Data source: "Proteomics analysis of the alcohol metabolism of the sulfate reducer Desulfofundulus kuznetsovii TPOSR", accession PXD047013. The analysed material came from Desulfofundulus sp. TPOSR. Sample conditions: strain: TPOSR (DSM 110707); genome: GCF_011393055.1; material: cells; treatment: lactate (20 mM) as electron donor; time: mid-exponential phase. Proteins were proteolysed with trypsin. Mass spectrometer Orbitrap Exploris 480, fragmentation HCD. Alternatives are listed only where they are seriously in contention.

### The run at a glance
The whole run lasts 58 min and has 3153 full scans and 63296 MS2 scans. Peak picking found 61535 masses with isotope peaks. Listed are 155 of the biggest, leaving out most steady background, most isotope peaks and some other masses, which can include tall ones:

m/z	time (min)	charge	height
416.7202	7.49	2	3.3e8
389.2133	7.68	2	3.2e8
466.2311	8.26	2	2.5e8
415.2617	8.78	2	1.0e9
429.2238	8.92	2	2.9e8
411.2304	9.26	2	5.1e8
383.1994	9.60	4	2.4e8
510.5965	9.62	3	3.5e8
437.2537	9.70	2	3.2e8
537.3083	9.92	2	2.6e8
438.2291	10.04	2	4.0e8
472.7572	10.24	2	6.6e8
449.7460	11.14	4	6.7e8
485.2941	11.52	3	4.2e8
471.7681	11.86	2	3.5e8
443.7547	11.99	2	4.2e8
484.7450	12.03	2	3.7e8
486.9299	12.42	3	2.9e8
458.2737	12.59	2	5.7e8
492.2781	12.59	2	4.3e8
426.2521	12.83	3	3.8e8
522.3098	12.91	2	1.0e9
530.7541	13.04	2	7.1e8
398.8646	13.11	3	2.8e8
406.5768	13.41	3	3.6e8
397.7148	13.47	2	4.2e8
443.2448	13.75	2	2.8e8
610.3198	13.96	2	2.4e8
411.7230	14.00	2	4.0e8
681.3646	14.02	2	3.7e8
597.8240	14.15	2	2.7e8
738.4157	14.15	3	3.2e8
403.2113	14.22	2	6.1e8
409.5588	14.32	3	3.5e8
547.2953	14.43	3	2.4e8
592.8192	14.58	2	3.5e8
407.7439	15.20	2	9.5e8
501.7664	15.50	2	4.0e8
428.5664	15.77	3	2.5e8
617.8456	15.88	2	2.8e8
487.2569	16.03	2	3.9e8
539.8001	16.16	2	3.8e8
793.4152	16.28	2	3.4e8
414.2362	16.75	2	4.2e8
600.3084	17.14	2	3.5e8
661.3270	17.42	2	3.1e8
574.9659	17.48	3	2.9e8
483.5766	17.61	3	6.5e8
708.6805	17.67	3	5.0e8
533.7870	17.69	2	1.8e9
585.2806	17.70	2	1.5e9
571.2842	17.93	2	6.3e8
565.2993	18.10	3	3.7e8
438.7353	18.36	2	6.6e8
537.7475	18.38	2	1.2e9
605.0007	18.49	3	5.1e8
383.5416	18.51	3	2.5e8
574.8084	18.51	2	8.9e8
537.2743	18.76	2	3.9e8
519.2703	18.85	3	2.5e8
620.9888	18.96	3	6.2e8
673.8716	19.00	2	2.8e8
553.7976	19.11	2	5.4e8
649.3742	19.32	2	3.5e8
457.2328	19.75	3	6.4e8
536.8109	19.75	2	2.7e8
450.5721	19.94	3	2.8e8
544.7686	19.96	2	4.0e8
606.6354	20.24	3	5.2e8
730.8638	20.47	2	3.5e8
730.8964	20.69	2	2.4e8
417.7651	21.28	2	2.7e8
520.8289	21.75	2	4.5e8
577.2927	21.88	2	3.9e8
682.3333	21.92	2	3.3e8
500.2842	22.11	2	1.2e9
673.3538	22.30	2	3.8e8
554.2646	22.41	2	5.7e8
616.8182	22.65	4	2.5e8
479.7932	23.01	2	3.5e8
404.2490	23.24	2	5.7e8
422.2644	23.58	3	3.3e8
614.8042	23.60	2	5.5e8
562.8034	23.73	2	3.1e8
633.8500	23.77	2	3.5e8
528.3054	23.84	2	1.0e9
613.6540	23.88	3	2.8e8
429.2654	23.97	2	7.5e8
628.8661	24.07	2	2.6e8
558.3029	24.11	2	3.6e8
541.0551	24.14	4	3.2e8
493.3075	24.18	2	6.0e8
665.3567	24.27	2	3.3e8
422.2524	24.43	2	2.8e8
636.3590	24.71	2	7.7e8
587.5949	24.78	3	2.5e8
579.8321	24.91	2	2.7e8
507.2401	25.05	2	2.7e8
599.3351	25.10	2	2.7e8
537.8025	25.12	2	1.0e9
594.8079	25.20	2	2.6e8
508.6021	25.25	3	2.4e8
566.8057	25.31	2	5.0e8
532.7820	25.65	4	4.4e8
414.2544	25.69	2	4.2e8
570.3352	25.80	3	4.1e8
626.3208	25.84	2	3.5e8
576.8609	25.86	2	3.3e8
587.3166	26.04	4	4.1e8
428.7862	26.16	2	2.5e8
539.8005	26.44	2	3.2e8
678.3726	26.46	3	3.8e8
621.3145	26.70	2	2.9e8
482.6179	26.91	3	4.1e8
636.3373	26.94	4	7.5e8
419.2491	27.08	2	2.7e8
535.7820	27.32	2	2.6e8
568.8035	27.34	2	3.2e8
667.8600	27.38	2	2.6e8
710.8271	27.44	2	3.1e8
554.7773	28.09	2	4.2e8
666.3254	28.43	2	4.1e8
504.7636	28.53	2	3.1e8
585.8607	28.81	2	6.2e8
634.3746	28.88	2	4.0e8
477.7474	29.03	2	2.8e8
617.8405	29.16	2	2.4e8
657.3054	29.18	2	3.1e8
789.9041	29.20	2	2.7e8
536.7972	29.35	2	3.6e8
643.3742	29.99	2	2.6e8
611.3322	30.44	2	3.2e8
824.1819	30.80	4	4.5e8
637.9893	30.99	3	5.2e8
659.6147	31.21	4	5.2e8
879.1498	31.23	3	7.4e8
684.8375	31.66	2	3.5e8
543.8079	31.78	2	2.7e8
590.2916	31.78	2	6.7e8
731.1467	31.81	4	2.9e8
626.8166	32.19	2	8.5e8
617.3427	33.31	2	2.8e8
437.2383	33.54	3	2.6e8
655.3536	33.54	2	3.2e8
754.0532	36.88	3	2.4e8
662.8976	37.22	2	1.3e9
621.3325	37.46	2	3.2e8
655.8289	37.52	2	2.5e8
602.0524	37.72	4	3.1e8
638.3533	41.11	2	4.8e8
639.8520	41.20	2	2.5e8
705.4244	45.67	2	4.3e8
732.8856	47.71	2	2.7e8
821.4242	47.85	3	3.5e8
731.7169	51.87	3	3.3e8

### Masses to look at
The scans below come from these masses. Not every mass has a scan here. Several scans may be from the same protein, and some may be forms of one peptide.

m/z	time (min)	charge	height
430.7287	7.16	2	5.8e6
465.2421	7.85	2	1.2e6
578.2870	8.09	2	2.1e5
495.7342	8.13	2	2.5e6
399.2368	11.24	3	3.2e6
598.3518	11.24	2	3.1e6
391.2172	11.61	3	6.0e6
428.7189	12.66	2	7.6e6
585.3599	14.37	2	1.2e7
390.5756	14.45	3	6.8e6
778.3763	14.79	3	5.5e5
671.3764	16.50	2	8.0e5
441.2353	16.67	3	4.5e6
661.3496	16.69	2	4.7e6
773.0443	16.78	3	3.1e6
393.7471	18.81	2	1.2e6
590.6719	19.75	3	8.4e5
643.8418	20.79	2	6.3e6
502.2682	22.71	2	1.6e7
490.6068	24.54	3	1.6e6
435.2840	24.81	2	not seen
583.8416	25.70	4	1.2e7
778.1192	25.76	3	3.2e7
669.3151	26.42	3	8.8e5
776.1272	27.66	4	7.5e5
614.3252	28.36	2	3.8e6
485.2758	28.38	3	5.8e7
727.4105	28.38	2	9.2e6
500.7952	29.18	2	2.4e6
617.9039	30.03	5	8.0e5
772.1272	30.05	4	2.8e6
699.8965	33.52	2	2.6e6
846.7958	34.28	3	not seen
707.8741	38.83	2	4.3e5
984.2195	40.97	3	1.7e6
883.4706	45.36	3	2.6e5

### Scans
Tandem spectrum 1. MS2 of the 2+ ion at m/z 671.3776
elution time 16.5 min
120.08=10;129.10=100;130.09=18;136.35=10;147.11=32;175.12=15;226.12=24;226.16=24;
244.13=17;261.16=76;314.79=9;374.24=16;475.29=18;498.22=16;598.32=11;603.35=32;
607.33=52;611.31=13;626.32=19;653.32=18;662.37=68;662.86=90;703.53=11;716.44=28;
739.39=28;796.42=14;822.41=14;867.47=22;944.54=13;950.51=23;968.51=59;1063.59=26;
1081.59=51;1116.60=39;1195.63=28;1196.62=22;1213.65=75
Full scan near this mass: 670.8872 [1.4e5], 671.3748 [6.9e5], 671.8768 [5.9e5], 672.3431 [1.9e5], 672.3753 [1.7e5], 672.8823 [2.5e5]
Explained peaks: 147.11: y1+; 261.16: y2+; 374.24: y3+; 475.29: y4+; 603.35: y6+; 716.44: y7+; 944.54: y9+; 1116.60: y11+; 1213.65: y12+; 607.33: y12++; 226.16: b2+; 626.32: b6+; 739.39: b7+; 796.42: b8+; 867.47: b9+; 968.51: b10+; 1081.59: b11+; 1195.63: b12+; 598.32: b12++; 129.10: y1-H2O+; 130.09: y1-NH3+; 244.13: y2-NH3+; 1196.62: y12-NH3+; 950.51: b10-H2O+; 1063.59: b11-H2O+; 662.37: precursor-H2O++; 662.86: precursor-NH3++; 498.22: int. PGDEV; 611.31: int. PGDEVI
Ranked matches: {"KPGDEVIGATINK": "high, 99%"}
From: Copper-exporting P-type ATPase (SAMN02745219_00061, A0A1M6A907, Desulfofundulus thermosubterraneus)

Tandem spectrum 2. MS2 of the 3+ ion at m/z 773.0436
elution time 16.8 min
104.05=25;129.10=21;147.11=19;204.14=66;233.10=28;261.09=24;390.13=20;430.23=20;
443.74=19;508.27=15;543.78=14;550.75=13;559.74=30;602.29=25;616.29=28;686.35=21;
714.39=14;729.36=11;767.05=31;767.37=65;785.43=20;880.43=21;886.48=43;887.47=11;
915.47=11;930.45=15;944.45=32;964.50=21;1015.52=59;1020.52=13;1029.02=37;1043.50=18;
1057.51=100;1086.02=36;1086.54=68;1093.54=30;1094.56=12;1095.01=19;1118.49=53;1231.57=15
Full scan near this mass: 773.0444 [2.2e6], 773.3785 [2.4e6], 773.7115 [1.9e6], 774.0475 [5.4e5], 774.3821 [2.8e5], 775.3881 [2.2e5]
Explained peaks: -
Ranked matches: unknown

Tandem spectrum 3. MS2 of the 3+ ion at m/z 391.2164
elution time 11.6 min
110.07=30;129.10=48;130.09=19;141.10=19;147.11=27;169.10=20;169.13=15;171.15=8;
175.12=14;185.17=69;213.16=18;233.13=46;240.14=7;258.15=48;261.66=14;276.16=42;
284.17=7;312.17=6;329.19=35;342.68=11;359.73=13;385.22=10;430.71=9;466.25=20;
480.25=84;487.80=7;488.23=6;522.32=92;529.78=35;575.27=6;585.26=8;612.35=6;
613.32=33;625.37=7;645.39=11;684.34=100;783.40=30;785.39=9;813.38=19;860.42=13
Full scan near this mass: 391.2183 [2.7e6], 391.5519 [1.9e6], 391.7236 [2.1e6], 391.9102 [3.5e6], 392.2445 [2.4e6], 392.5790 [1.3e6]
Explained peaks: 147.11: y1+; 276.16: y2+; 575.27: y5+; 860.42: y7+; 430.71: y7++; 480.25: y8++; 529.78: y9++; 213.16: b2+; 129.10: y1-H2O+; 130.09: y1-NH3+; 258.15: y2-H2O+; 185.17: a2+; 385.22: int. VER
Ranked matches: {"LVVERPSDEK": "high, 99%"}
From: Large ribosomal subunit protein uL6 (rplF, A0A1M6G997, Desulfofundulus thermosubterraneus)

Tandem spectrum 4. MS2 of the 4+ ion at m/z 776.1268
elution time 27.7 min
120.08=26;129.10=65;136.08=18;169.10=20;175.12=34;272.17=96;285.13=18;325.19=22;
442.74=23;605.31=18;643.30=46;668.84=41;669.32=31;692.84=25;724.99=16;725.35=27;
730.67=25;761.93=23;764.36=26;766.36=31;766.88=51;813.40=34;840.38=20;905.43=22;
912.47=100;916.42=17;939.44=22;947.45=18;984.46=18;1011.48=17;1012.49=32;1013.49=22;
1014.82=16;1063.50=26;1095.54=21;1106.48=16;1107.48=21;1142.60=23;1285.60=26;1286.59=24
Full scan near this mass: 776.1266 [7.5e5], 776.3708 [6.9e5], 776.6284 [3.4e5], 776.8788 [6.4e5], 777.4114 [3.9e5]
Explained peaks: 175.12: y1+; 1285.60: y12+; 643.30: y12++; 692.84: y13++; 766.36: y14++; 947.45: y17++; 730.67: y20+++; 285.13: b2+; 813.40: b6+; 912.47: b7+; 1095.54: b20++; 120.08: imm. F
Ranked matches: {"FHDKWVVPAQNTM[Oxidation]FVGGSTAHGVWEER": "fairly high, 90%"}
From: Methylene-tetrahydrofolate reductase C terminal (SAMN02745219_00965, A0A1M6DLW0, Desulfofundulus thermosubterraneus)

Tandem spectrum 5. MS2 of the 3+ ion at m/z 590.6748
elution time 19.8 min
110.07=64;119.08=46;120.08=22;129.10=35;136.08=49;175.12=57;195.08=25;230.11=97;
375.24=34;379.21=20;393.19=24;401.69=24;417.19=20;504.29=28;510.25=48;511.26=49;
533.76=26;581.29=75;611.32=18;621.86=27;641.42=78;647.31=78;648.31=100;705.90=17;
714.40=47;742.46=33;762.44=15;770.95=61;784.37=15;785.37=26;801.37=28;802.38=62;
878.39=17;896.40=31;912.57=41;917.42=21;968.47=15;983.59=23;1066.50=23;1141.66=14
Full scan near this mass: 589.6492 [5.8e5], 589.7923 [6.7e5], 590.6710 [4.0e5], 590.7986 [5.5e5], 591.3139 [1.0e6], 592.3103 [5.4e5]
Explained peaks: 175.12: y1+; 641.42: y5+; 742.46: y6+; 912.57: y8+; 983.59: y9+; 1141.66: y11+; 621.86: y12++; 714.40: y14++; 770.95: y15++; 230.11: b2+; 705.90: y14-NH3++; 762.44: y15-NH3++; 511.26: b5-NH3+; 611.32: b6-H2O+
Ranked matches: {"TQLGQTGTAGLTPLQKR": "fairly high, 90%"}
From: Winged helix-turn-helix DNA-binding (SAMN02745219_00473, A0A1M6BPY5, Desulfofundulus thermosubterraneus)

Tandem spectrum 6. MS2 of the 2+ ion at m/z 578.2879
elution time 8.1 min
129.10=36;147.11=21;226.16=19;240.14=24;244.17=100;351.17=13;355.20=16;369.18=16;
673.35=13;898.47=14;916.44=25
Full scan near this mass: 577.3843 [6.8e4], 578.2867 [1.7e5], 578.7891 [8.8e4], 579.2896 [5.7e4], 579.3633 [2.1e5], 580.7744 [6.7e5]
Explained peaks: 147.11: y1+; 244.17: y2+; 673.35: y6+; 916.44: y8+; 240.14: b2+; 369.18: b3+; 129.10: y1-H2O+; 226.16: y2-H2O+; 355.20: y3-H2O+; 351.17: b3-H2O+
Ranked matches: {"[Gln->pyro-Glu]-QKENNSVEPK": "high, 99%"}
From: Uncharacterized protein (SAMN02745219_01124, A0A1M6E705, Desulfofundulus thermosubterraneus)

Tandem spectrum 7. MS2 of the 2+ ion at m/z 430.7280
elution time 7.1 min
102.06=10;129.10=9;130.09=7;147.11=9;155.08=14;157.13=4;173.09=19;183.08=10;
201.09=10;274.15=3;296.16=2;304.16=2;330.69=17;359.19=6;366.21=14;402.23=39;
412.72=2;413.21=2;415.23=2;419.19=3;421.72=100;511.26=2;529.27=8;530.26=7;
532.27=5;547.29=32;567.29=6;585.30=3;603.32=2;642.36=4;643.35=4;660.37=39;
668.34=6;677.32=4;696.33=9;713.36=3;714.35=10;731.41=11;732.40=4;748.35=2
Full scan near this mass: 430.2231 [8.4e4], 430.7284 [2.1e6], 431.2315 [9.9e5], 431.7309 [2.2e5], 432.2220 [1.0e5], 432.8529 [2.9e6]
Explained peaks: 147.11: y1+; 547.29: y4+; 274.15: y4++; 660.37: y5+; 330.69: y5++; 731.41: y6+; 366.21: y6++; 201.09: b2+; 585.30: b5+; 714.35: b6+; 129.10: y1-H2O+; 130.09: y1-NH3+; 415.23: y3-NH3+; 529.27: y4-H2O+; 530.26: y4-NH3+; 642.36: y5-H2O+; 643.35: y5-NH3+; 183.08: b2-H2O+; 296.16: b3-H2O+; 567.29: b5-H2O+; 696.33: b6-H2O+; 102.06: a1+; 173.09: a2+; 421.72: precursor-H2O++
Ranked matches: {"EALDREK": "fairly high, 85%"}
From: Copper-exporting P-type ATPase (SAMN02745219_00061, A0A1M6A907, Desulfofundulus thermosubterraneus)

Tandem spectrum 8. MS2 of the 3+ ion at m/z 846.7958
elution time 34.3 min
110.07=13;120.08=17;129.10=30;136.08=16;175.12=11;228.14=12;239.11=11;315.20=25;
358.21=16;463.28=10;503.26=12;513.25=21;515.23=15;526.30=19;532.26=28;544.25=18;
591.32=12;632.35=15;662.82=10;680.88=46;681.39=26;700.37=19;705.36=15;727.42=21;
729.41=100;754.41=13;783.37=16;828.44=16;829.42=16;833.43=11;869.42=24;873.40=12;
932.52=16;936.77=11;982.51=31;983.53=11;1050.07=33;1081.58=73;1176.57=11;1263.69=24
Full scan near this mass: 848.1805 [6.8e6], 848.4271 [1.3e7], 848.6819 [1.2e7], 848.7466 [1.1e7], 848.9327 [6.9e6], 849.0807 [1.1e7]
Explained peaks: 358.21: y3+; 526.30: y5+; 754.41: y7+; 1263.69: y12+; 632.35: y12++; 680.88: y13++; 729.41: y14++; 544.25: b5+; 869.42: b8+; 982.51: b9+; 1081.58: b10+; 129.10: a2+; 591.32: int. PPPGLE; 110.07: imm. H; 136.08: imm. Y
Ranked matches: {"VGYSHPVEIVPPPGLEIEVPAPNK": "fairly high, 90%"}
From: Large ribosomal subunit protein uL6 (rplF, A0A1M6G997, Desulfofundulus thermosubterraneus)

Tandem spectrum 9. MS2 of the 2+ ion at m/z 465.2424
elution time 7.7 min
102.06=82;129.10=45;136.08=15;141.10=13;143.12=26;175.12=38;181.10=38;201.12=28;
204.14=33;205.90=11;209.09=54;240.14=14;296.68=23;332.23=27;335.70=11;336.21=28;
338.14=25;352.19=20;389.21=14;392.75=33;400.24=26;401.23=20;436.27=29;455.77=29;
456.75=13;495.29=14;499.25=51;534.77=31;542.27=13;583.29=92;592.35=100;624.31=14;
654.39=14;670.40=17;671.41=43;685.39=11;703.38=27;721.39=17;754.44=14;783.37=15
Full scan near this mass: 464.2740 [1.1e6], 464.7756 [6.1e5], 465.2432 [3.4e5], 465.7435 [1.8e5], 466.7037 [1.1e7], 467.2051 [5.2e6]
Explained peaks: 204.14: y2+; 332.23: y3+; 495.29: y4+; 592.35: y5+; 296.68: y5++; 721.39: y6+; 209.09: b2+; 338.14: b3+; 783.37: b7+; 129.10: y1-H2O+; 703.38: y6-H2O+; 352.19: y6-H2O++; 181.10: a2+; 102.06: imm. E; 136.08: imm. Y
Ranked matches: {"[Glu->pyro-Glu]-EPEPYKGK": "medium, 65%"}
From: Large ribosomal subunit protein uL6 (rplF, A0A1M6G997, Desulfofundulus thermosubterraneus), if the peptide is right

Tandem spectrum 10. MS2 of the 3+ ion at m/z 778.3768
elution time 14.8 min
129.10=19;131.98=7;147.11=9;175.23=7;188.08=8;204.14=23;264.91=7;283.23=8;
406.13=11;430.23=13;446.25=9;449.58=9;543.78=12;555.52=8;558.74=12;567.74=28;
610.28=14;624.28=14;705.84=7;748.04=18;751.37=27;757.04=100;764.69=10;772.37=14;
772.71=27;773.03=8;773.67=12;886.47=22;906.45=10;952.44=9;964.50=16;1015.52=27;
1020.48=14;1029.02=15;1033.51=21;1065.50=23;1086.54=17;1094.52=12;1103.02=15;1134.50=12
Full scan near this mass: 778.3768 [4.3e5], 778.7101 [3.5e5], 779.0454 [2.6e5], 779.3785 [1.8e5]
Explained peaks: -
Ranked matches: none found

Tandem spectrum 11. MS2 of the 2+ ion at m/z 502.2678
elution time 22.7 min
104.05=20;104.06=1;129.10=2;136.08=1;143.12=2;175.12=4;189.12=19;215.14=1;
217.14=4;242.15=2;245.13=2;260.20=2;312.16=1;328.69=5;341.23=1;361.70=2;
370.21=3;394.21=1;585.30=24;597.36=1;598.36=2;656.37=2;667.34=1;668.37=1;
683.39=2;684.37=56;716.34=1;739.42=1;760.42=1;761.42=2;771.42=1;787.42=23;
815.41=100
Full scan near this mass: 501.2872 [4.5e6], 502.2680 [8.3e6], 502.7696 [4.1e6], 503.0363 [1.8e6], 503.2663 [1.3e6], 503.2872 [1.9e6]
Explained peaks: 189.12: y2+; 341.23: b3+; 585.30: b5+; 684.37: b6+; 815.41: b7+; 667.34: b6-NH3+; 656.37: a6+; 787.42: a7+; 217.14: int. MI-CO; 245.13: int. MI; 104.05: imm. M
Ranked matches: {"AIREDVMIG": "high, 98%"}
From: Methylene-tetrahydrofolate reductase C terminal (SAMN02745219_00965, A0A1M6DLW0, Desulfofundulus thermosubterraneus)

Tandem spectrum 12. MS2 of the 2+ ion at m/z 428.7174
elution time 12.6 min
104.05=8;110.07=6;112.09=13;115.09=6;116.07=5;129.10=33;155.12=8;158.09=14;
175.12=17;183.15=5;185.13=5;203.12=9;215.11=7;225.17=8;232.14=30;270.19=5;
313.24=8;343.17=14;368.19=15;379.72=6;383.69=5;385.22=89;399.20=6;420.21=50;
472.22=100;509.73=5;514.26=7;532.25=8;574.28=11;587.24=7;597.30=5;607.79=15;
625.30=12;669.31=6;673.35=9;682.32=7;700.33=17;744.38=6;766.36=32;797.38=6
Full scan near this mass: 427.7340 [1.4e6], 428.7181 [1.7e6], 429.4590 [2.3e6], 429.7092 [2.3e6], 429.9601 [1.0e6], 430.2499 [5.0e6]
Explained peaks: 175.12: y1+; 232.14: y2+; 343.17: y3+; 472.22: y4+; 587.24: y5+; 700.33: y6+; 270.19: b2+; 385.22: b3+; 514.26: b4+; 625.30: b5+; 682.32: b6+; 158.09: y1-NH3+; 215.11: y2-NH3+; 368.19: b3-NH3+; 597.30: a5+; 420.21: precursor-NH3++; 112.09: imm. R-NH3
Ranked matches: {"RLDEE[Dehydrated]GR": "medium, 80%", "RIDEE[Dehydrated]GR": "very low, 10%"}
These differ only by I and L, which have the same mass.
From: Large ribosomal subunit protein uL6 (rplF, A0A1M6G997, Desulfofundulus thermosubterraneus)

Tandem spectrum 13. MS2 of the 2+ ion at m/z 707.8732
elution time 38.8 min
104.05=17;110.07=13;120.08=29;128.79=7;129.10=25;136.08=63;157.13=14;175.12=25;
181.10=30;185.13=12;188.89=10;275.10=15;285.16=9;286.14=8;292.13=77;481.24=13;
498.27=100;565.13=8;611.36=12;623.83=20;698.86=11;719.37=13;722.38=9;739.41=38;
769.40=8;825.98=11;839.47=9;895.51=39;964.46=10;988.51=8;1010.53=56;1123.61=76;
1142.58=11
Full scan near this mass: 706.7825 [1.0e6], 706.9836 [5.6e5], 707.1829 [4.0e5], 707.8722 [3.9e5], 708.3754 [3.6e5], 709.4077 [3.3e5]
Explained peaks: 175.12: y1+; 498.27: y4+; 611.36: y5+; 739.41: y6+; 895.51: y8+; 1010.53: y9+; 1123.61: y10+; 292.13: b2+; 481.24: y4-NH3+; 722.38: y6-NH3+; 275.10: b2-NH3+; 698.86: precursor-H2O++; 285.16: int. GVQ; 286.14: int. IDG; 136.08: imm. Y
Ranked matches: {"YQIDGVQIPPER": "high, 99%"}
From: tetrahydrofolate synthase (SAMN02745219_01502, A0A1M6FKJ0, Desulfofundulus thermosubterraneus)

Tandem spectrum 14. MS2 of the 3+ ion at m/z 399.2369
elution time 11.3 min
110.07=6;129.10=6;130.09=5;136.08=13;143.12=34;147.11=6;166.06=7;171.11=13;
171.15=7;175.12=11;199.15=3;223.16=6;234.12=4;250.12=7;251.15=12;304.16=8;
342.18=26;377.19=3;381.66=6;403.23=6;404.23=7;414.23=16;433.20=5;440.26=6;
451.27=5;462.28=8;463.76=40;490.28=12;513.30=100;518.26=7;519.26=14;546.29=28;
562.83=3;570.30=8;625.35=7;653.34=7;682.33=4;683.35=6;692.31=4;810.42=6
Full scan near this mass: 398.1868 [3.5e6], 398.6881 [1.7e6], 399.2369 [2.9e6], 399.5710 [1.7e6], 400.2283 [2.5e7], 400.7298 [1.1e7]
Explained peaks: 175.12: y1+; 570.30: y5+; 414.23: y7++; 463.76: y8++; 513.30: y9++; 562.83: y10++; 171.11: b2+; 342.18: y3-NH3+; 810.42: y7-NH3+; 143.12: a2+; 171.15: int. VV-CO; 199.15: int. VV
Ranked matches: {"AVVVTRPNSPR": "high, 99%"}
From: tetrahydrofolate synthase (SAMN02745219_01502, A0A1M6FKJ0, Desulfofundulus thermosubterraneus)

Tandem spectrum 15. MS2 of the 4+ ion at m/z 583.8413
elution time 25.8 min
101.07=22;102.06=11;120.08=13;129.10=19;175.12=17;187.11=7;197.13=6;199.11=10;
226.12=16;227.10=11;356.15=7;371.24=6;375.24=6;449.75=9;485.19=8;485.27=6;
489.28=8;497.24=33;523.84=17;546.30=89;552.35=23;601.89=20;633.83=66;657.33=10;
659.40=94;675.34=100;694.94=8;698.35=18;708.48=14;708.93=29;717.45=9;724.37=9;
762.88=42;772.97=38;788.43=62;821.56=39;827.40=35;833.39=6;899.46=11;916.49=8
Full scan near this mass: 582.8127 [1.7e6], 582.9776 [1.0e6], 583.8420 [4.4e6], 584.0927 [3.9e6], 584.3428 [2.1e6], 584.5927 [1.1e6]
Explained peaks: 175.12: y1+; 375.24: y3+; 489.28: y4+; 546.30: y5+; 675.34: y6+; 788.43: y7+; 916.49: y8+; 708.48: b7+; 821.56: b8+; 523.84: b10++; 552.35: b11++; 601.89: b12++; 659.40: b13++; 708.93: b14++; 772.97: b15++; 657.33: y6-H2O+; 899.46: y8-NH3+; 449.75: y8-H2O++; 226.12: int. PQ; 497.24: int. PQGVD; 101.07: imm. Q; 102.06: imm. E
Ranked matches: {"IGKKPIALPQGVDVQIEGNTVR": "high, 99%"}
From: Large ribosomal subunit protein uL6 (rplF, A0A1M6G997, Desulfofundulus thermosubterraneus)

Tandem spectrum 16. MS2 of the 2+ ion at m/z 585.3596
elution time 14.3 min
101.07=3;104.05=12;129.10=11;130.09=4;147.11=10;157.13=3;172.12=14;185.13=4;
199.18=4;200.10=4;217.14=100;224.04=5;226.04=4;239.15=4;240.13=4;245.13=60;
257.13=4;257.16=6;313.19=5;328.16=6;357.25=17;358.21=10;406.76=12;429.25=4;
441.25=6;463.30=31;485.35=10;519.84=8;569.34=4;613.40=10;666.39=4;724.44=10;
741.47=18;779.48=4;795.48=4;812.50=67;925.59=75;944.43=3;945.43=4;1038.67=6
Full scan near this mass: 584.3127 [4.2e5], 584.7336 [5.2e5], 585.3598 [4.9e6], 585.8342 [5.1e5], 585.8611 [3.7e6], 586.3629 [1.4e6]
Explained peaks: 147.11: y1+; 357.25: y3+; 485.35: y4+; 613.40: y5+; 741.47: y6+; 812.50: y7+; 406.76: y7++; 925.59: y8+; 463.30: y8++; 1038.67: y9+; 519.84: y9++; 245.13: b2+; 358.21: b3+; 429.25: b4+; 129.10: y1-H2O+; 130.09: y1-NH3+; 724.44: y6-NH3+; 795.48: y7-NH3+; 217.14: a2+; 157.13: int. IA-CO; 185.13: int. IA; 200.10: int. AQ; 257.13: int. QQ; 257.16: int. QK; 313.19: int. IAQ; 328.16: int. AQQ; 441.25: int. IAQQ; 101.07: imm. Q; 104.05: imm. M
Ranked matches: {"MIIAQQKPIK": "high, 99%"}
From: Methylene-tetrahydrofolate reductase C terminal (SAMN02745219_00965, A0A1M6DLW0, Desulfofundulus thermosubterraneus)

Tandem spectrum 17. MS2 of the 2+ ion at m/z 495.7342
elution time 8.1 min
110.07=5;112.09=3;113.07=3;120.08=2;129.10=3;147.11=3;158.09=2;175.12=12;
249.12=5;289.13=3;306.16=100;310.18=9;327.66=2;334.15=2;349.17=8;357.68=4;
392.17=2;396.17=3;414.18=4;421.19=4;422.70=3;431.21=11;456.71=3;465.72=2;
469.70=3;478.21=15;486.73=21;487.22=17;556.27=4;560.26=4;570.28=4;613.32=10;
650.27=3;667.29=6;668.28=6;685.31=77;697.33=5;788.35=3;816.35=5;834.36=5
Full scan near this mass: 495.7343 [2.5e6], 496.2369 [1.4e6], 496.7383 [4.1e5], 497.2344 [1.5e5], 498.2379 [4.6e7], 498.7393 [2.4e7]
Explained peaks: 175.12: y1+; 306.16: y2+; 421.19: y3+; 357.68: y5++; 431.21: y6++; 414.18: b3+; 570.28: b4+; 685.31: b5+; 816.35: b6+; 158.09: y1-NH3+; 289.13: y2-NH3+; 560.26: y4-NH3+; 697.33: y5-NH3+; 349.17: y5-NH3++; 422.70: y6-NH3++; 396.17: b3-H2O+; 667.29: b5-H2O+; 668.28: b5-NH3+; 334.15: b5-H2O++; 249.12: a2+; 788.35: a6+; 486.73: precursor-H2O++; 487.22: precursor-NH3++; 556.27: int. FHRD; 110.07: imm. H; 112.09: imm. R-NH3; 120.08: imm. F
Ranked matches: {"EFHRDMR": "high, 99%"}
From: Large ribosomal subunit protein uL6 (rplF, A0A1M6G997, Desulfofundulus thermosubterraneus)

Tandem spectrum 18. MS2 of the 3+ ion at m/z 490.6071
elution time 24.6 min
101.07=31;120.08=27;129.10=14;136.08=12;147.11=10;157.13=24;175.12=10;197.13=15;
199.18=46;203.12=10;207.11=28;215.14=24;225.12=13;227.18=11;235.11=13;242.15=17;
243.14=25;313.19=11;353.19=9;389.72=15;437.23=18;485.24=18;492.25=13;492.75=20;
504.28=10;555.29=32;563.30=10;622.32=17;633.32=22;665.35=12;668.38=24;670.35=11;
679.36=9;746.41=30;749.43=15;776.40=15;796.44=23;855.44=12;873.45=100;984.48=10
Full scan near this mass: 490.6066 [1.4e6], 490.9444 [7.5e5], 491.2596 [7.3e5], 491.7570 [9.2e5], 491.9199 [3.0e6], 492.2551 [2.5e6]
Explained peaks: 147.11: y1+; 776.40: y6+; 873.45: y7+; 437.23: y7++; 622.32: y10++; 227.18: b2+; 129.10: y1-H2O+; 855.44: y7-H2O+; 984.48: y8-NH3+; 492.25: y8-H2O++; 492.75: y8-NH3++; 670.35: y11-NH3++; 199.18: a2+; 101.07: imm. Q
Ranked matches: {"LLEIQPPKDW[Oxidation]SK": "very low, 35%"}
From: Methylene-tetrahydrofolate reductase C terminal (SAMN02745219_00965, A0A1M6DLW0, Desulfofundulus thermosubterraneus), if the peptide is right

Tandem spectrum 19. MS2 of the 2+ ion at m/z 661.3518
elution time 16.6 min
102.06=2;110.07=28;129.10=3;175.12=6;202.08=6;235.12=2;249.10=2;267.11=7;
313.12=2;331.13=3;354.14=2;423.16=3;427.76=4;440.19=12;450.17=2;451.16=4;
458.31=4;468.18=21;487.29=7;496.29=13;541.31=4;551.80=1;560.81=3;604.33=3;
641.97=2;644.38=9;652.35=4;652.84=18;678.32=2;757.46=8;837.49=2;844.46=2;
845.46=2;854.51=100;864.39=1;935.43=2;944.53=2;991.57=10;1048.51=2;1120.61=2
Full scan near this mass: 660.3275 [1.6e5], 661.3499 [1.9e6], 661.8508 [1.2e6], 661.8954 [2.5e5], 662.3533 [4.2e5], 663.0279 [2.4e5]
Explained peaks: 175.12: y1+; 458.31: y4+; 644.38: y6+; 757.46: y7+; 854.51: y8+; 427.76: y8++; 991.57: y9+; 496.29: y9++; 1120.61: y10+; 560.81: y10++; 604.33: y11++; 202.08: b2+; 331.13: b3+; 468.18: b4+; 678.32: b6+; 864.39: b8+; 935.43: b9+; 1048.51: b10+; 487.29: y9-H2O++; 551.80: y10-H2O++; 313.12: b3-H2O+; 450.17: b4-H2O+; 451.16: b4-NH3+; 440.19: a4+; 652.35: precursor-H2O++; 652.84: precursor-NH3++; 235.12: int. HP; 249.10: int. EH-H2O; 267.11: int. EH; 354.14: int. SEH; 102.06: imm. E; 110.07: imm. H
Ranked matches: {"NSEHPLGEAIVR": "high, 99%"}
From: Copper-exporting P-type ATPase (SAMN02745219_00061, A0A1M6A907, Desulfofundulus thermosubterraneus)

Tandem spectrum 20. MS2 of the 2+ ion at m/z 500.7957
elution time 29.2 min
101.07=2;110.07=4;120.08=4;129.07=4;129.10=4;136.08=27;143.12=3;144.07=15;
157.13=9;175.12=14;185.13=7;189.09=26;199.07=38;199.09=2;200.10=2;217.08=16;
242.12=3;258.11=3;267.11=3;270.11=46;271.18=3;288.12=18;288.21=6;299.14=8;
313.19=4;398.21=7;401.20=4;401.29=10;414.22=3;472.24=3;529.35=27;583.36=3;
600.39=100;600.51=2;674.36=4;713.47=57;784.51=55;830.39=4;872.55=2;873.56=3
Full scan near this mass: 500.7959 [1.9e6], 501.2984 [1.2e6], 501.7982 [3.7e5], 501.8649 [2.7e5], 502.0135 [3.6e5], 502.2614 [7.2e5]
Explained peaks: 175.12: y1+; 288.21: y2+; 401.29: y3+; 529.35: y4+; 600.39: y5+; 713.47: y6+; 784.51: y7+; 217.08: b2+; 288.12: b3+; 401.20: b4+; 472.24: b5+; 271.18: y2-NH3+; 583.36: y5-NH3+; 199.07: b2-H2O+; 270.11: b3-H2O+; 189.09: a2+; 157.13: int. AL-CO; 185.13: int. AL; 200.10: int. AQ; 313.19: int. LAQ; 101.07: imm. Q
Ranked matches: {"DTALAQIIR": "high, 99%"}
From: a variant or close relative of Copper-exporting P-type ATPase (SAMN02745219_00061, A0A1M6A907, Desulfofundulus thermosubterraneus)

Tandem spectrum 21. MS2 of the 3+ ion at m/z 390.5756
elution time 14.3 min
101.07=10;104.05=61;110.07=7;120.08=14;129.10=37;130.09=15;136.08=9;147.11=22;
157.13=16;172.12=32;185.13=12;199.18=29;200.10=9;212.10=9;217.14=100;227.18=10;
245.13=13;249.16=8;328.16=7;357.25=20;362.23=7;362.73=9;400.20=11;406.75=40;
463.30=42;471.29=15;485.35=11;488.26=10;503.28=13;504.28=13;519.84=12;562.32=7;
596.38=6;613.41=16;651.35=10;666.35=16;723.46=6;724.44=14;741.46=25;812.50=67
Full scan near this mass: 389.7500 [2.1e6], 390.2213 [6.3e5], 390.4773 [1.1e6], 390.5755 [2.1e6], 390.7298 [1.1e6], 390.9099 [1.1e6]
The same neutral mass as scan 16, in a different charge state and at about the same time. Recurring here: that scan's y3+, y4+, y5+, y6+, y7+, y7++, y8++ and y9++.
Explained peaks: 147.11: y1+; 357.25: y3+; 485.35: y4+; 613.41: y5+; 741.46: y6+; 812.50: y7+; 406.75: y7++; 463.30: y8++; 519.84: y9++; 245.13: b2+; 129.10: y1-H2O+; 130.09: y1-NH3+; 596.38: y5-NH3+; 724.44: y6-NH3+; 362.73: y6-NH3++; 217.14: a2+; 157.13: int. IA-CO; 185.13: int. IA; 199.18: int. II-CO; 200.10: int. AQ; 227.18: int. II; 328.16: int. AQQ; 101.07: imm. Q; 104.05: imm. M
Ranked matches: {"MIIAQQKPIK": "high, 99%"}
From: Methylene-tetrahydrofolate reductase C terminal (SAMN02745219_00965, A0A1M6DLW0, Desulfofundulus thermosubterraneus)

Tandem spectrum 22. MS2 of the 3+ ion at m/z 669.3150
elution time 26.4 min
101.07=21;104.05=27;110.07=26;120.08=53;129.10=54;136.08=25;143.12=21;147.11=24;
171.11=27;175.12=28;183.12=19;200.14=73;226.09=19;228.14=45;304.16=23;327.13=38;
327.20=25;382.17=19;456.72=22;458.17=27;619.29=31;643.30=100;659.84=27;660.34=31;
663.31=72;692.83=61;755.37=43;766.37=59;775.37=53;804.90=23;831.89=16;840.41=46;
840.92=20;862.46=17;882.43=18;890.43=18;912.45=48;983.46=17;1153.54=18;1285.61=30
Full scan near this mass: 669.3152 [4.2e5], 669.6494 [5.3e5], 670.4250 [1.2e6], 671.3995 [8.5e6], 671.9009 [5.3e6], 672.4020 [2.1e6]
Relative to scan 4, the neutral mass is about 1095.55 Da lighter. The peaks in common include scan 4's y1+, y12+, y12++, y13++ and y14++.
Explained peaks: 175.12: y1+; 304.16: y2+; 619.29: y4+; 775.37: y6+; 912.45: y7+; 456.72: y7++; 983.46: y8+; 1285.61: y12+; 643.30: y12++; 692.83: y13++; 766.37: y14++; 831.89: y15++; 882.43: y16++; 1153.54: y10-H2O+; 226.09: b2-NH3+; 327.13: b3-NH3+; 458.17: b4-NH3+; 101.07: a1+; 663.31: precursor-H2O+++; 104.05: imm. M; 110.07: imm. H; 120.08: imm. F
Ranked matches: {"QNTMFVGGSTAHGVWEER": "high, 99%"}
From: Methylene-tetrahydrofolate reductase C terminal (SAMN02745219_00965, A0A1M6DLW0, Desulfofundulus thermosubterraneus)

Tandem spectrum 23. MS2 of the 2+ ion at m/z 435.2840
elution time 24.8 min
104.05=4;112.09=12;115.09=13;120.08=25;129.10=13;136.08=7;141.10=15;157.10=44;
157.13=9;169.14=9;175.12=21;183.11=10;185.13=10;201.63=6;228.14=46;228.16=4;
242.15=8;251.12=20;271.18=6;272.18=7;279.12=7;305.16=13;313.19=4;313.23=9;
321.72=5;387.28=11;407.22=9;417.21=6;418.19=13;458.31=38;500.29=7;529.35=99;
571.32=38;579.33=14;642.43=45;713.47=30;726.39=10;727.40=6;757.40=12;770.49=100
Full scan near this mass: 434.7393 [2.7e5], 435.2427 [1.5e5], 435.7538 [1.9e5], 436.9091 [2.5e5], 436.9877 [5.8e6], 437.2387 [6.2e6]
Explained peaks: 175.12: y1+; 387.28: y3+; 458.31: y4+; 529.35: y5+; 642.43: y6+; 321.72: y6++; 713.47: y7+; 770.49: y8+; 157.10: b2+; 228.14: b3+; 271.18: y2-NH3+; 129.10: a2+; 157.13: int. AL-CO; 185.13: int. AL; 242.15: int. GAL; 313.19: int. GALA; 112.09: imm. R-NH3
Ranked matches: {"VGALAAVIR": "high, 99%"}
From: Large ribosomal subunit protein uL6 (rplF, A0A1M6G997, Desulfofundulus thermosubterraneus)

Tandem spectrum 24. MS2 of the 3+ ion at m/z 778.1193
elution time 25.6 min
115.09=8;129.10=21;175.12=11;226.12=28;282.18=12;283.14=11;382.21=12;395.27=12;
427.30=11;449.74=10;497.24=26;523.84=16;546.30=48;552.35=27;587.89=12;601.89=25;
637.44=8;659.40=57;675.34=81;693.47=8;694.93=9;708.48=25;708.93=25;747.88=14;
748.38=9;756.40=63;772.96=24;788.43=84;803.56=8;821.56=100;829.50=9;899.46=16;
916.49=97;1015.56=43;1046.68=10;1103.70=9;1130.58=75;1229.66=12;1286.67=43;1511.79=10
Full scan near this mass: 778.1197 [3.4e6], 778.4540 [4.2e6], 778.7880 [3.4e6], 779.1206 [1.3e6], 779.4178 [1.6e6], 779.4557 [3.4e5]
Same neutral mass as scan 15, at another charge and at about the same time. The peaks in common include that scan's b13++, b14++, b15++, y1+, y5+, y6+, y7+ and y8+.
Explained peaks: 175.12: y1+; 546.30: y5+; 675.34: y6+; 788.43: y7+; 916.49: y8+; 1015.56: y9+; 1130.58: y10+; 1229.66: y11+; 1286.67: y12+; 1511.79: y14+; 756.40: y14++; 427.30: b4+; 637.44: b6+; 708.48: b7+; 821.56: b8+; 1046.68: b10+; 523.84: b10++; 1103.70: b11+; 552.35: b11++; 601.89: b12++; 659.40: b13++; 708.93: b14++; 772.96: b15++; 829.50: b16++; 899.46: y8-NH3+; 449.74: y8-H2O++; 747.88: y14-NH3++; 282.18: b3-NH3+; 803.56: b8-H2O+; 226.12: int. PQ; 283.14: int. PQG; 382.21: int. PQGV; 395.27: int. PIAL; 497.24: int. PQGVD
Ranked matches: {"IGKKPIALPQGVDVQIEGNTVR": "high, 99%"}
From: Large ribosomal subunit protein uL6 (rplF, A0A1M6G997, Desulfofundulus thermosubterraneus)

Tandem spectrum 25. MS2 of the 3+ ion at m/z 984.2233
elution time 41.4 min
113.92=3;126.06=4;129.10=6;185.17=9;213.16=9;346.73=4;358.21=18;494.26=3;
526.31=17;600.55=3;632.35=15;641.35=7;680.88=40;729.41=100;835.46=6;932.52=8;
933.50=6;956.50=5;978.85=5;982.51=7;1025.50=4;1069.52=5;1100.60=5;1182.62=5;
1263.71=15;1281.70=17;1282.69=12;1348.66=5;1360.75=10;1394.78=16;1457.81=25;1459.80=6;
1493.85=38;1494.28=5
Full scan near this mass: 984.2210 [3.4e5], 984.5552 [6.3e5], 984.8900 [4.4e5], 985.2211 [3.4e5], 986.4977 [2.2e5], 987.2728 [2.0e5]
Compared with scan 8, the neutral mass is about 412.28 Da heavier. Recurring here: that scan's y3+, y5+, y12+, y12++, y13++ and y14++. Shifted by that mass: that scan's b8+ to 1281.70 (b12+ here), b9+ to 1394.78 (b13+ here), b10+ to 1493.85 (b14+ here).
Explained peaks: 358.21: y3+; 526.31: y5+; 1263.71: y12+; 632.35: y12++; 1360.75: y13+; 680.88: y13++; 1457.81: y14+; 729.41: y14++; 213.16: b2+; 1281.70: b12+; 641.35: b12++; 1394.78: b13+; 1493.85: b14+; 129.10: y1-H2O+; 185.17: a2+
Ranked matches: {"LVLSVGYSHPVEIVPPPGLEIEVPAPNK": "fairly high, 90%"}
From: Large ribosomal subunit protein uL6 (rplF, A0A1M6G997, Desulfofundulus thermosubterraneus)

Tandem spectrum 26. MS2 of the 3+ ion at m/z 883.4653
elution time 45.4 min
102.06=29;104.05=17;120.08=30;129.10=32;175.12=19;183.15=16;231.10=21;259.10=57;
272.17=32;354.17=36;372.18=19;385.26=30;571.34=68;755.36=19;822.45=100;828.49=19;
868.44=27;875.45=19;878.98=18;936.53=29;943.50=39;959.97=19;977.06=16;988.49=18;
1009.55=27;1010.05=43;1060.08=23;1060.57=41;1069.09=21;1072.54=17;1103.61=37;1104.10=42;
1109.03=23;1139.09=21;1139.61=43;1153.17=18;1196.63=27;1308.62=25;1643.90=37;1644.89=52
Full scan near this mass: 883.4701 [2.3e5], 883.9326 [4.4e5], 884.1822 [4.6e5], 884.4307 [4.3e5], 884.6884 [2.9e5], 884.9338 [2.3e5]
Explained peaks: 175.12: y1+; 1643.90: y13+; 822.45: y13++; 878.98: y14++; 1009.55: y16++; 1060.08: y17++; 1103.61: y18++; 1139.09: y19++; 259.10: b2+; 372.18: b3+; 354.17: b3-H2O+; 102.06: a1+; 231.10: a2+; 120.08: imm. F; 1010.05: y16++ 13C
Ranked matches: {"EELASTFNLPQWELEKQFAVLR": "fairly high, 90%"}
From: Winged helix-turn-helix DNA-binding (SAMN02745219_00473, A0A1M6BPY5, Desulfofundulus thermosubterraneus)

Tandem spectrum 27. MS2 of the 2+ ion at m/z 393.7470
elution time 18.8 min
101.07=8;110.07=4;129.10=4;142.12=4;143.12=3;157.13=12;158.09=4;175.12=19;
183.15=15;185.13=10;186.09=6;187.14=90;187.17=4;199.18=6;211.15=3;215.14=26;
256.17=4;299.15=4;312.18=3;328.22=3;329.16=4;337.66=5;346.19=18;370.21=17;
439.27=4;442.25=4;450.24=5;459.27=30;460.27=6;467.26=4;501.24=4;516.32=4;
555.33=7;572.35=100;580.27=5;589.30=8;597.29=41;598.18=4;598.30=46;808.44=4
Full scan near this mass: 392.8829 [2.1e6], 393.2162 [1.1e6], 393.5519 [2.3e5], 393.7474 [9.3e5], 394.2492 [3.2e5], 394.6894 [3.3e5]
Explained peaks: 175.12: y1+; 346.19: y3+; 459.27: y4+; 572.35: y5+; 215.14: b2+; 328.22: b3+; 158.09: y1-NH3+; 329.16: y3-NH3+; 442.25: y4-NH3+; 555.33: y5-NH3+; 187.14: a2+
Ranked matches: {"TILLGNR": "fairly high, 95%"}
From: Copper-exporting P-type ATPase (SAMN02745219_00061, A0A1M6A907, Desulfofundulus thermosubterraneus)
Another precursor seems to contribute: LAANPIPGMHR/3 at m/z 392.88, with 185.13: b2+; 256.17: b3+; 312.18: y2+; 370.21: b4+; 467.26: b5+; 597.29: y5+

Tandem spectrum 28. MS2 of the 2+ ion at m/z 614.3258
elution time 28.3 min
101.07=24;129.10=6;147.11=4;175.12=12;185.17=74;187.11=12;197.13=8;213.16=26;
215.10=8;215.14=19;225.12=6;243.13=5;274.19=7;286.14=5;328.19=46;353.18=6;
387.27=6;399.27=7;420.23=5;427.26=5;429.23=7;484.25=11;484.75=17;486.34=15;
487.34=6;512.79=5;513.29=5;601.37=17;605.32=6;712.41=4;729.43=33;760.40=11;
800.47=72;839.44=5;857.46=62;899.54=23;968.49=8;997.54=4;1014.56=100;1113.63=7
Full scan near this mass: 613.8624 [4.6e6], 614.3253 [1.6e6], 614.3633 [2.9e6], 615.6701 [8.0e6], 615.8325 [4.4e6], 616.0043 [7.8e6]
Explained peaks: 147.11: y1+; 420.23: y3+; 760.40: y6+; 857.46: y7+; 429.23: y7++; 243.13: b2+; 129.10: y1-H2O+; 839.44: y7-H2O+; 968.49: y8-NH3+; 484.25: y8-H2O++; 484.75: y8-NH3++; 225.12: b2-H2O+; 353.18: b3-H2O+; 215.14: a2+; 605.32: precursor-H2O++; 101.07: imm. Q
Ranked matches: {"EIQPPKDWSK": "high, 99%"}
From: Methylene-tetrahydrofolate reductase C terminal (SAMN02745219_00965, A0A1M6DLW0, Desulfofundulus thermosubterraneus)

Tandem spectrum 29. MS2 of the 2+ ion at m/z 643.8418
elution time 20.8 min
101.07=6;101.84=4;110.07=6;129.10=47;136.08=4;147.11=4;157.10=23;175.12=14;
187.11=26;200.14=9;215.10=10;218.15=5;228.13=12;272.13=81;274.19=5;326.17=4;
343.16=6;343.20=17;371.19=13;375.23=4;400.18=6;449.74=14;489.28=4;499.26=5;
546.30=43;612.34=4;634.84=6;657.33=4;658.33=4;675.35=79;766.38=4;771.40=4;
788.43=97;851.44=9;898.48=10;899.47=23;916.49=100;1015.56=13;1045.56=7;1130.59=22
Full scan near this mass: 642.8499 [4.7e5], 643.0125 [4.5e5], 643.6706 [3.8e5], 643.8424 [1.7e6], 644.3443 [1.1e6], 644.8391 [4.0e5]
Relative to scan 24, this peptide measures about 1045.67 Da lighter. Shared peaks include scan 24's y1+, y5+, y6+, y7+, y8+, y9+ and y10+.
Explained peaks: 175.12: y1+; 274.19: y2+; 375.23: y3+; 489.28: y4+; 546.30: y5+; 675.35: y6+; 788.43: y7+; 916.49: y8+; 1015.56: y9+; 1130.59: y10+; 157.10: b2+; 272.13: b3+; 371.19: b4+; 499.26: b5+; 612.34: b6+; 657.33: y6-H2O+; 658.33: y6-NH3+; 771.40: y7-NH3+; 898.48: y8-H2O+; 899.47: y8-NH3+; 449.74: y8-H2O++; 129.10: a2+; 634.84: precursor-H2O++; 187.11: int. VD-CO; 200.14: int. VQ-CO; 215.10: int. VD; 228.13: int. VQ; 343.16: int. DVQ; 101.07: imm. Q
Ranked matches: {"GVDVQIEGNTVR": "high, 99%"}
From: Large ribosomal subunit protein uL6 (rplF, A0A1M6G997, Desulfofundulus thermosubterraneus)

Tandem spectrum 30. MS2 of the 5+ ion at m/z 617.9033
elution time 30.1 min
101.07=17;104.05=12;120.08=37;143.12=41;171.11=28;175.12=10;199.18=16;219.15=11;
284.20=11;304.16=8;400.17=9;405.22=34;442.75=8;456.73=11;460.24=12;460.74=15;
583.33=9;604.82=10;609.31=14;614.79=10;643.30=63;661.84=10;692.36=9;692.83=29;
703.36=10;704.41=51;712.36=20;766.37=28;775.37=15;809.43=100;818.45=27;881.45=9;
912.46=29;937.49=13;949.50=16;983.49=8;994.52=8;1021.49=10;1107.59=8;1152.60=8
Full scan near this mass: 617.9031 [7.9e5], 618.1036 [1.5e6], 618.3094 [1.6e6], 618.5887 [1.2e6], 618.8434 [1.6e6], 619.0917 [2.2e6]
Relative to scan 4, the neutral mass is about 16.00 Da lighter. Shared peaks include scan 4's y1+, y12++, y13++ and y14++.
Explained peaks: 175.12: y1+; 304.16: y2+; 775.37: y6+; 614.79: y11++; 643.30: y12++; 692.83: y13++; 766.37: y14++; 400.17: b3+; 604.82: b10++; 661.84: b11++; 712.36: b12++; 703.36: b12-H2O++; 101.07: imm. Q; 104.05: imm. M; 120.08: imm. F
Ranked matches: {"FHDKWVVPAQNTMFVGGSTAHGVWEER": "fairly high, 90%"}
From: Methylene-tetrahydrofolate reductase C terminal (SAMN02745219_00965, A0A1M6DLW0, Desulfofundulus thermosubterraneus)
Another precursor seems to contribute: AVIITDSDHVILSAVQPETVAHR/4 at m/z 618.59, with 171.11: b2+; 284.20: b3+; 583.33: y5+; 809.43: y7+; 937.49: y8+; 1107.59: y10+

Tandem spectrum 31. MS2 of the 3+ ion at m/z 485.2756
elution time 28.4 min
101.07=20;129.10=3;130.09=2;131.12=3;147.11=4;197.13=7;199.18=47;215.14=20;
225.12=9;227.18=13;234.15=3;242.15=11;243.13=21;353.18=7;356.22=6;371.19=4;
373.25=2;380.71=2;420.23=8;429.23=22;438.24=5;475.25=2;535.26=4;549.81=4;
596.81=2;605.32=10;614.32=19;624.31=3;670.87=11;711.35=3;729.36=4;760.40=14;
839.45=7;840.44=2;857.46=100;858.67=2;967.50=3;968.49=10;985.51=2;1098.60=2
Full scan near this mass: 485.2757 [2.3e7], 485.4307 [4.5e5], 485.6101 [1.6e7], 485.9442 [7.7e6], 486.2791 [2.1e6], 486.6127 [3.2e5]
Against scan 28, the neutral mass is about 226.17 Da heavier. The two peak together, so the shorter may have broken off the longer in the ion source. Shared peaks include scan 28's y1+, y3+, y6+, y7+ and y7++.
Explained peaks: 147.11: y1+; 234.15: y2+; 420.23: y3+; 535.26: y4+; 760.40: y6+; 380.71: y6++; 857.46: y7+; 429.23: y7++; 985.51: y8+; 1098.60: y9+; 549.81: y9++; 614.32: y10++; 670.87: y11++; 227.18: b2+; 356.22: b3+; 129.10: y1-H2O+; 130.09: y1-NH3+; 839.45: y7-H2O+; 840.44: y7-NH3+; 967.50: y8-H2O+; 968.49: y8-NH3+; 605.32: y10-H2O++; 199.18: a2+; 215.14: int. LE-CO; 225.12: int. LE-H2O; 242.15: int. IQ; 243.13: int. LE; 353.18: int. EIQ-H2O; 371.19: int. EIQ; 438.24: int. PPKD; 624.31: int. PPKDW; 711.35: int. PPKDWS; 101.07: imm. Q
Ranked matches: {"LLEIQPPKDWSK": "high, 99%"}
From: Methylene-tetrahydrofolate reductase C terminal (SAMN02745219_00965, A0A1M6DLW0, Desulfofundulus thermosubterraneus)

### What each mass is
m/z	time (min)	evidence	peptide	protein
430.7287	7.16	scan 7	EALDREK	Copper-exporting P-type ATPase (A0A1M6A907)
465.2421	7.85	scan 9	[Glu->pyro-Glu]-EPEPYKGK (uncertain)	rplF, if the peptide is right
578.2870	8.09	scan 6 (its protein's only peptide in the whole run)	[Gln->pyro-Glu]-QKENNSVEPK	Uncharacterized protein (A0A1M6E705) (rests on one peptide)
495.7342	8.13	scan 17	EFHRDMR	rplF
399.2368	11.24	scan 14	AVVVTRPNSPR	tetrahydrofolate synthase (A0A1M6FKJ0)
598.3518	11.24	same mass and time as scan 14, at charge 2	AVVVTRPNSPR	tetrahydrofolate synthase (A0A1M6FKJ0)
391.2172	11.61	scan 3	LVVERPSDEK	rplF
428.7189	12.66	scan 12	RLDEE[Dehydrated]GR (I or L uncertain)	rplF
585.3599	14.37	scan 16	MIIAQQKPIK	Methylene-tetrahydrofolate reductase C terminal (A0A1M6DLW0)
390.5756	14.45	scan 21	MIIAQQKPIK	Methylene-tetrahydrofolate reductase C terminal (A0A1M6DLW0)
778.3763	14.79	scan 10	unknown	-
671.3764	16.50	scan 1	KPGDEVIGATINK	Copper-exporting P-type ATPase (A0A1M6A907)
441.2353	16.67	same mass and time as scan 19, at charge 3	NSEHPLGEAIVR	Copper-exporting P-type ATPase (A0A1M6A907)
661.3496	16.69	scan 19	NSEHPLGEAIVR	Copper-exporting P-type ATPase (A0A1M6A907)
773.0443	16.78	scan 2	unknown	-
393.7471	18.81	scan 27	TILLGNR	Copper-exporting P-type ATPase (A0A1M6A907)
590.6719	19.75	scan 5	TQLGQTGTAGLTPLQKR	Winged helix-turn-helix DNA-binding (A0A1M6BPY5)
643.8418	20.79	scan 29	GVDVQIEGNTVR	rplF
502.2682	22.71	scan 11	AIREDVMIG	Methylene-tetrahydrofolate reductase C terminal (A0A1M6DLW0)
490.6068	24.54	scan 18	LLEIQPPKDW[Oxidation]SK (only a guess)	Methylene-tetrahydrofolate reductase C terminal (A0A1M6DLW0), if the peptide is right
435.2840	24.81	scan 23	VGALAAVIR	rplF
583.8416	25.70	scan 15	IGKKPIALPQGVDVQIEGNTVR	rplF
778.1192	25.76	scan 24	IGKKPIALPQGVDVQIEGNTVR	rplF
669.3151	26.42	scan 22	QNTMFVGGSTAHGVWEER	Methylene-tetrahydrofolate reductase C terminal (A0A1M6DLW0)
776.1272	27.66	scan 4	FHDKWVVPAQNTM[Oxidation]FVGGSTAHGVWEER	Methylene-tetrahydrofolate reductase C terminal (A0A1M6DLW0)
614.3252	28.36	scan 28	EIQPPKDWSK	Methylene-tetrahydrofolate reductase C terminal (A0A1M6DLW0)
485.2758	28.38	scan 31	LLEIQPPKDWSK	Methylene-tetrahydrofolate reductase C terminal (A0A1M6DLW0)
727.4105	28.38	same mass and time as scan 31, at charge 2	LLEIQPPKDWSK	Methylene-tetrahydrofolate reductase C terminal (A0A1M6DLW0)
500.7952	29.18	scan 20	DTALAQIIR	a variant or close relative of Copper-exporting P-type ATPase (A0A1M6A907)
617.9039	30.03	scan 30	FHDKWVVPAQNTMFVGGSTAHGVWEER	Methylene-tetrahydrofolate reductase C terminal (A0A1M6DLW0)
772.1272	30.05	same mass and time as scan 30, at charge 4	FHDKWVVPAQNTMFVGGSTAHGVWEER	Methylene-tetrahydrofolate reductase C terminal (A0A1M6DLW0)
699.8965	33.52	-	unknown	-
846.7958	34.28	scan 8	VGYSHPVEIVPPPGLEIEVPAPNK	rplF
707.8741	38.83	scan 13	YQIDGVQIPPER	tetrahydrofolate synthase (A0A1M6FKJ0)
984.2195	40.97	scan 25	LVLSVGYSHPVEIVPPPGLEIEVPAPNK	rplF
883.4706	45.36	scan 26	EELASTFNLPQWELEKQFAVLR	Winged helix-turn-helix DNA-binding (A0A1M6BPY5)

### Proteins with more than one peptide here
- Scans 1, 7, 19, 20 and 27: 5 peptides of Copper-exporting P-type ATPase (SAMN02745219_00061, A0A1M6A907, Desulfofundulus thermosubterraneus) or of its close relatives.
- Scans 3, 8, 12, 15, 17, 23, 24, 25 and 29: 8 peptides of Large ribosomal subunit protein uL6 (rplF, A0A1M6G997, Desulfofundulus thermosubterraneus). These scans cover residues 4-25, 36-42, 44-60, 104-131 and 142-150 of its 183 residues. Scan 9 may belong here too.
- Scans 4, 11, 16, 21, 22, 28, 30 and 31: 6 peptides of Methylene-tetrahydrofolate reductase C terminal (SAMN02745219_00965, A0A1M6DLW0, Desulfofundulus thermosubterraneus). These scans cover residues 1-10, 105-131, 195-206 and 215-223 of its 223 residues. Scan 18 may belong here too.
- Scans 5 and 26: 2 peptides of Winged helix-turn-helix DNA-binding (SAMN02745219_00473, A0A1M6BPY5, Desulfofundulus thermosubterraneus). These scans cover residues 51-67 and 81-102 of its 121 residues.
- Scans 13 and 14: 2 peptides of tetrahydrofolate synthase (SAMN02745219_01502, A0A1M6FKJ0, Desulfofundulus thermosubterraneus). These scans cover residues 83-94 and 390-400 of its 473 residues.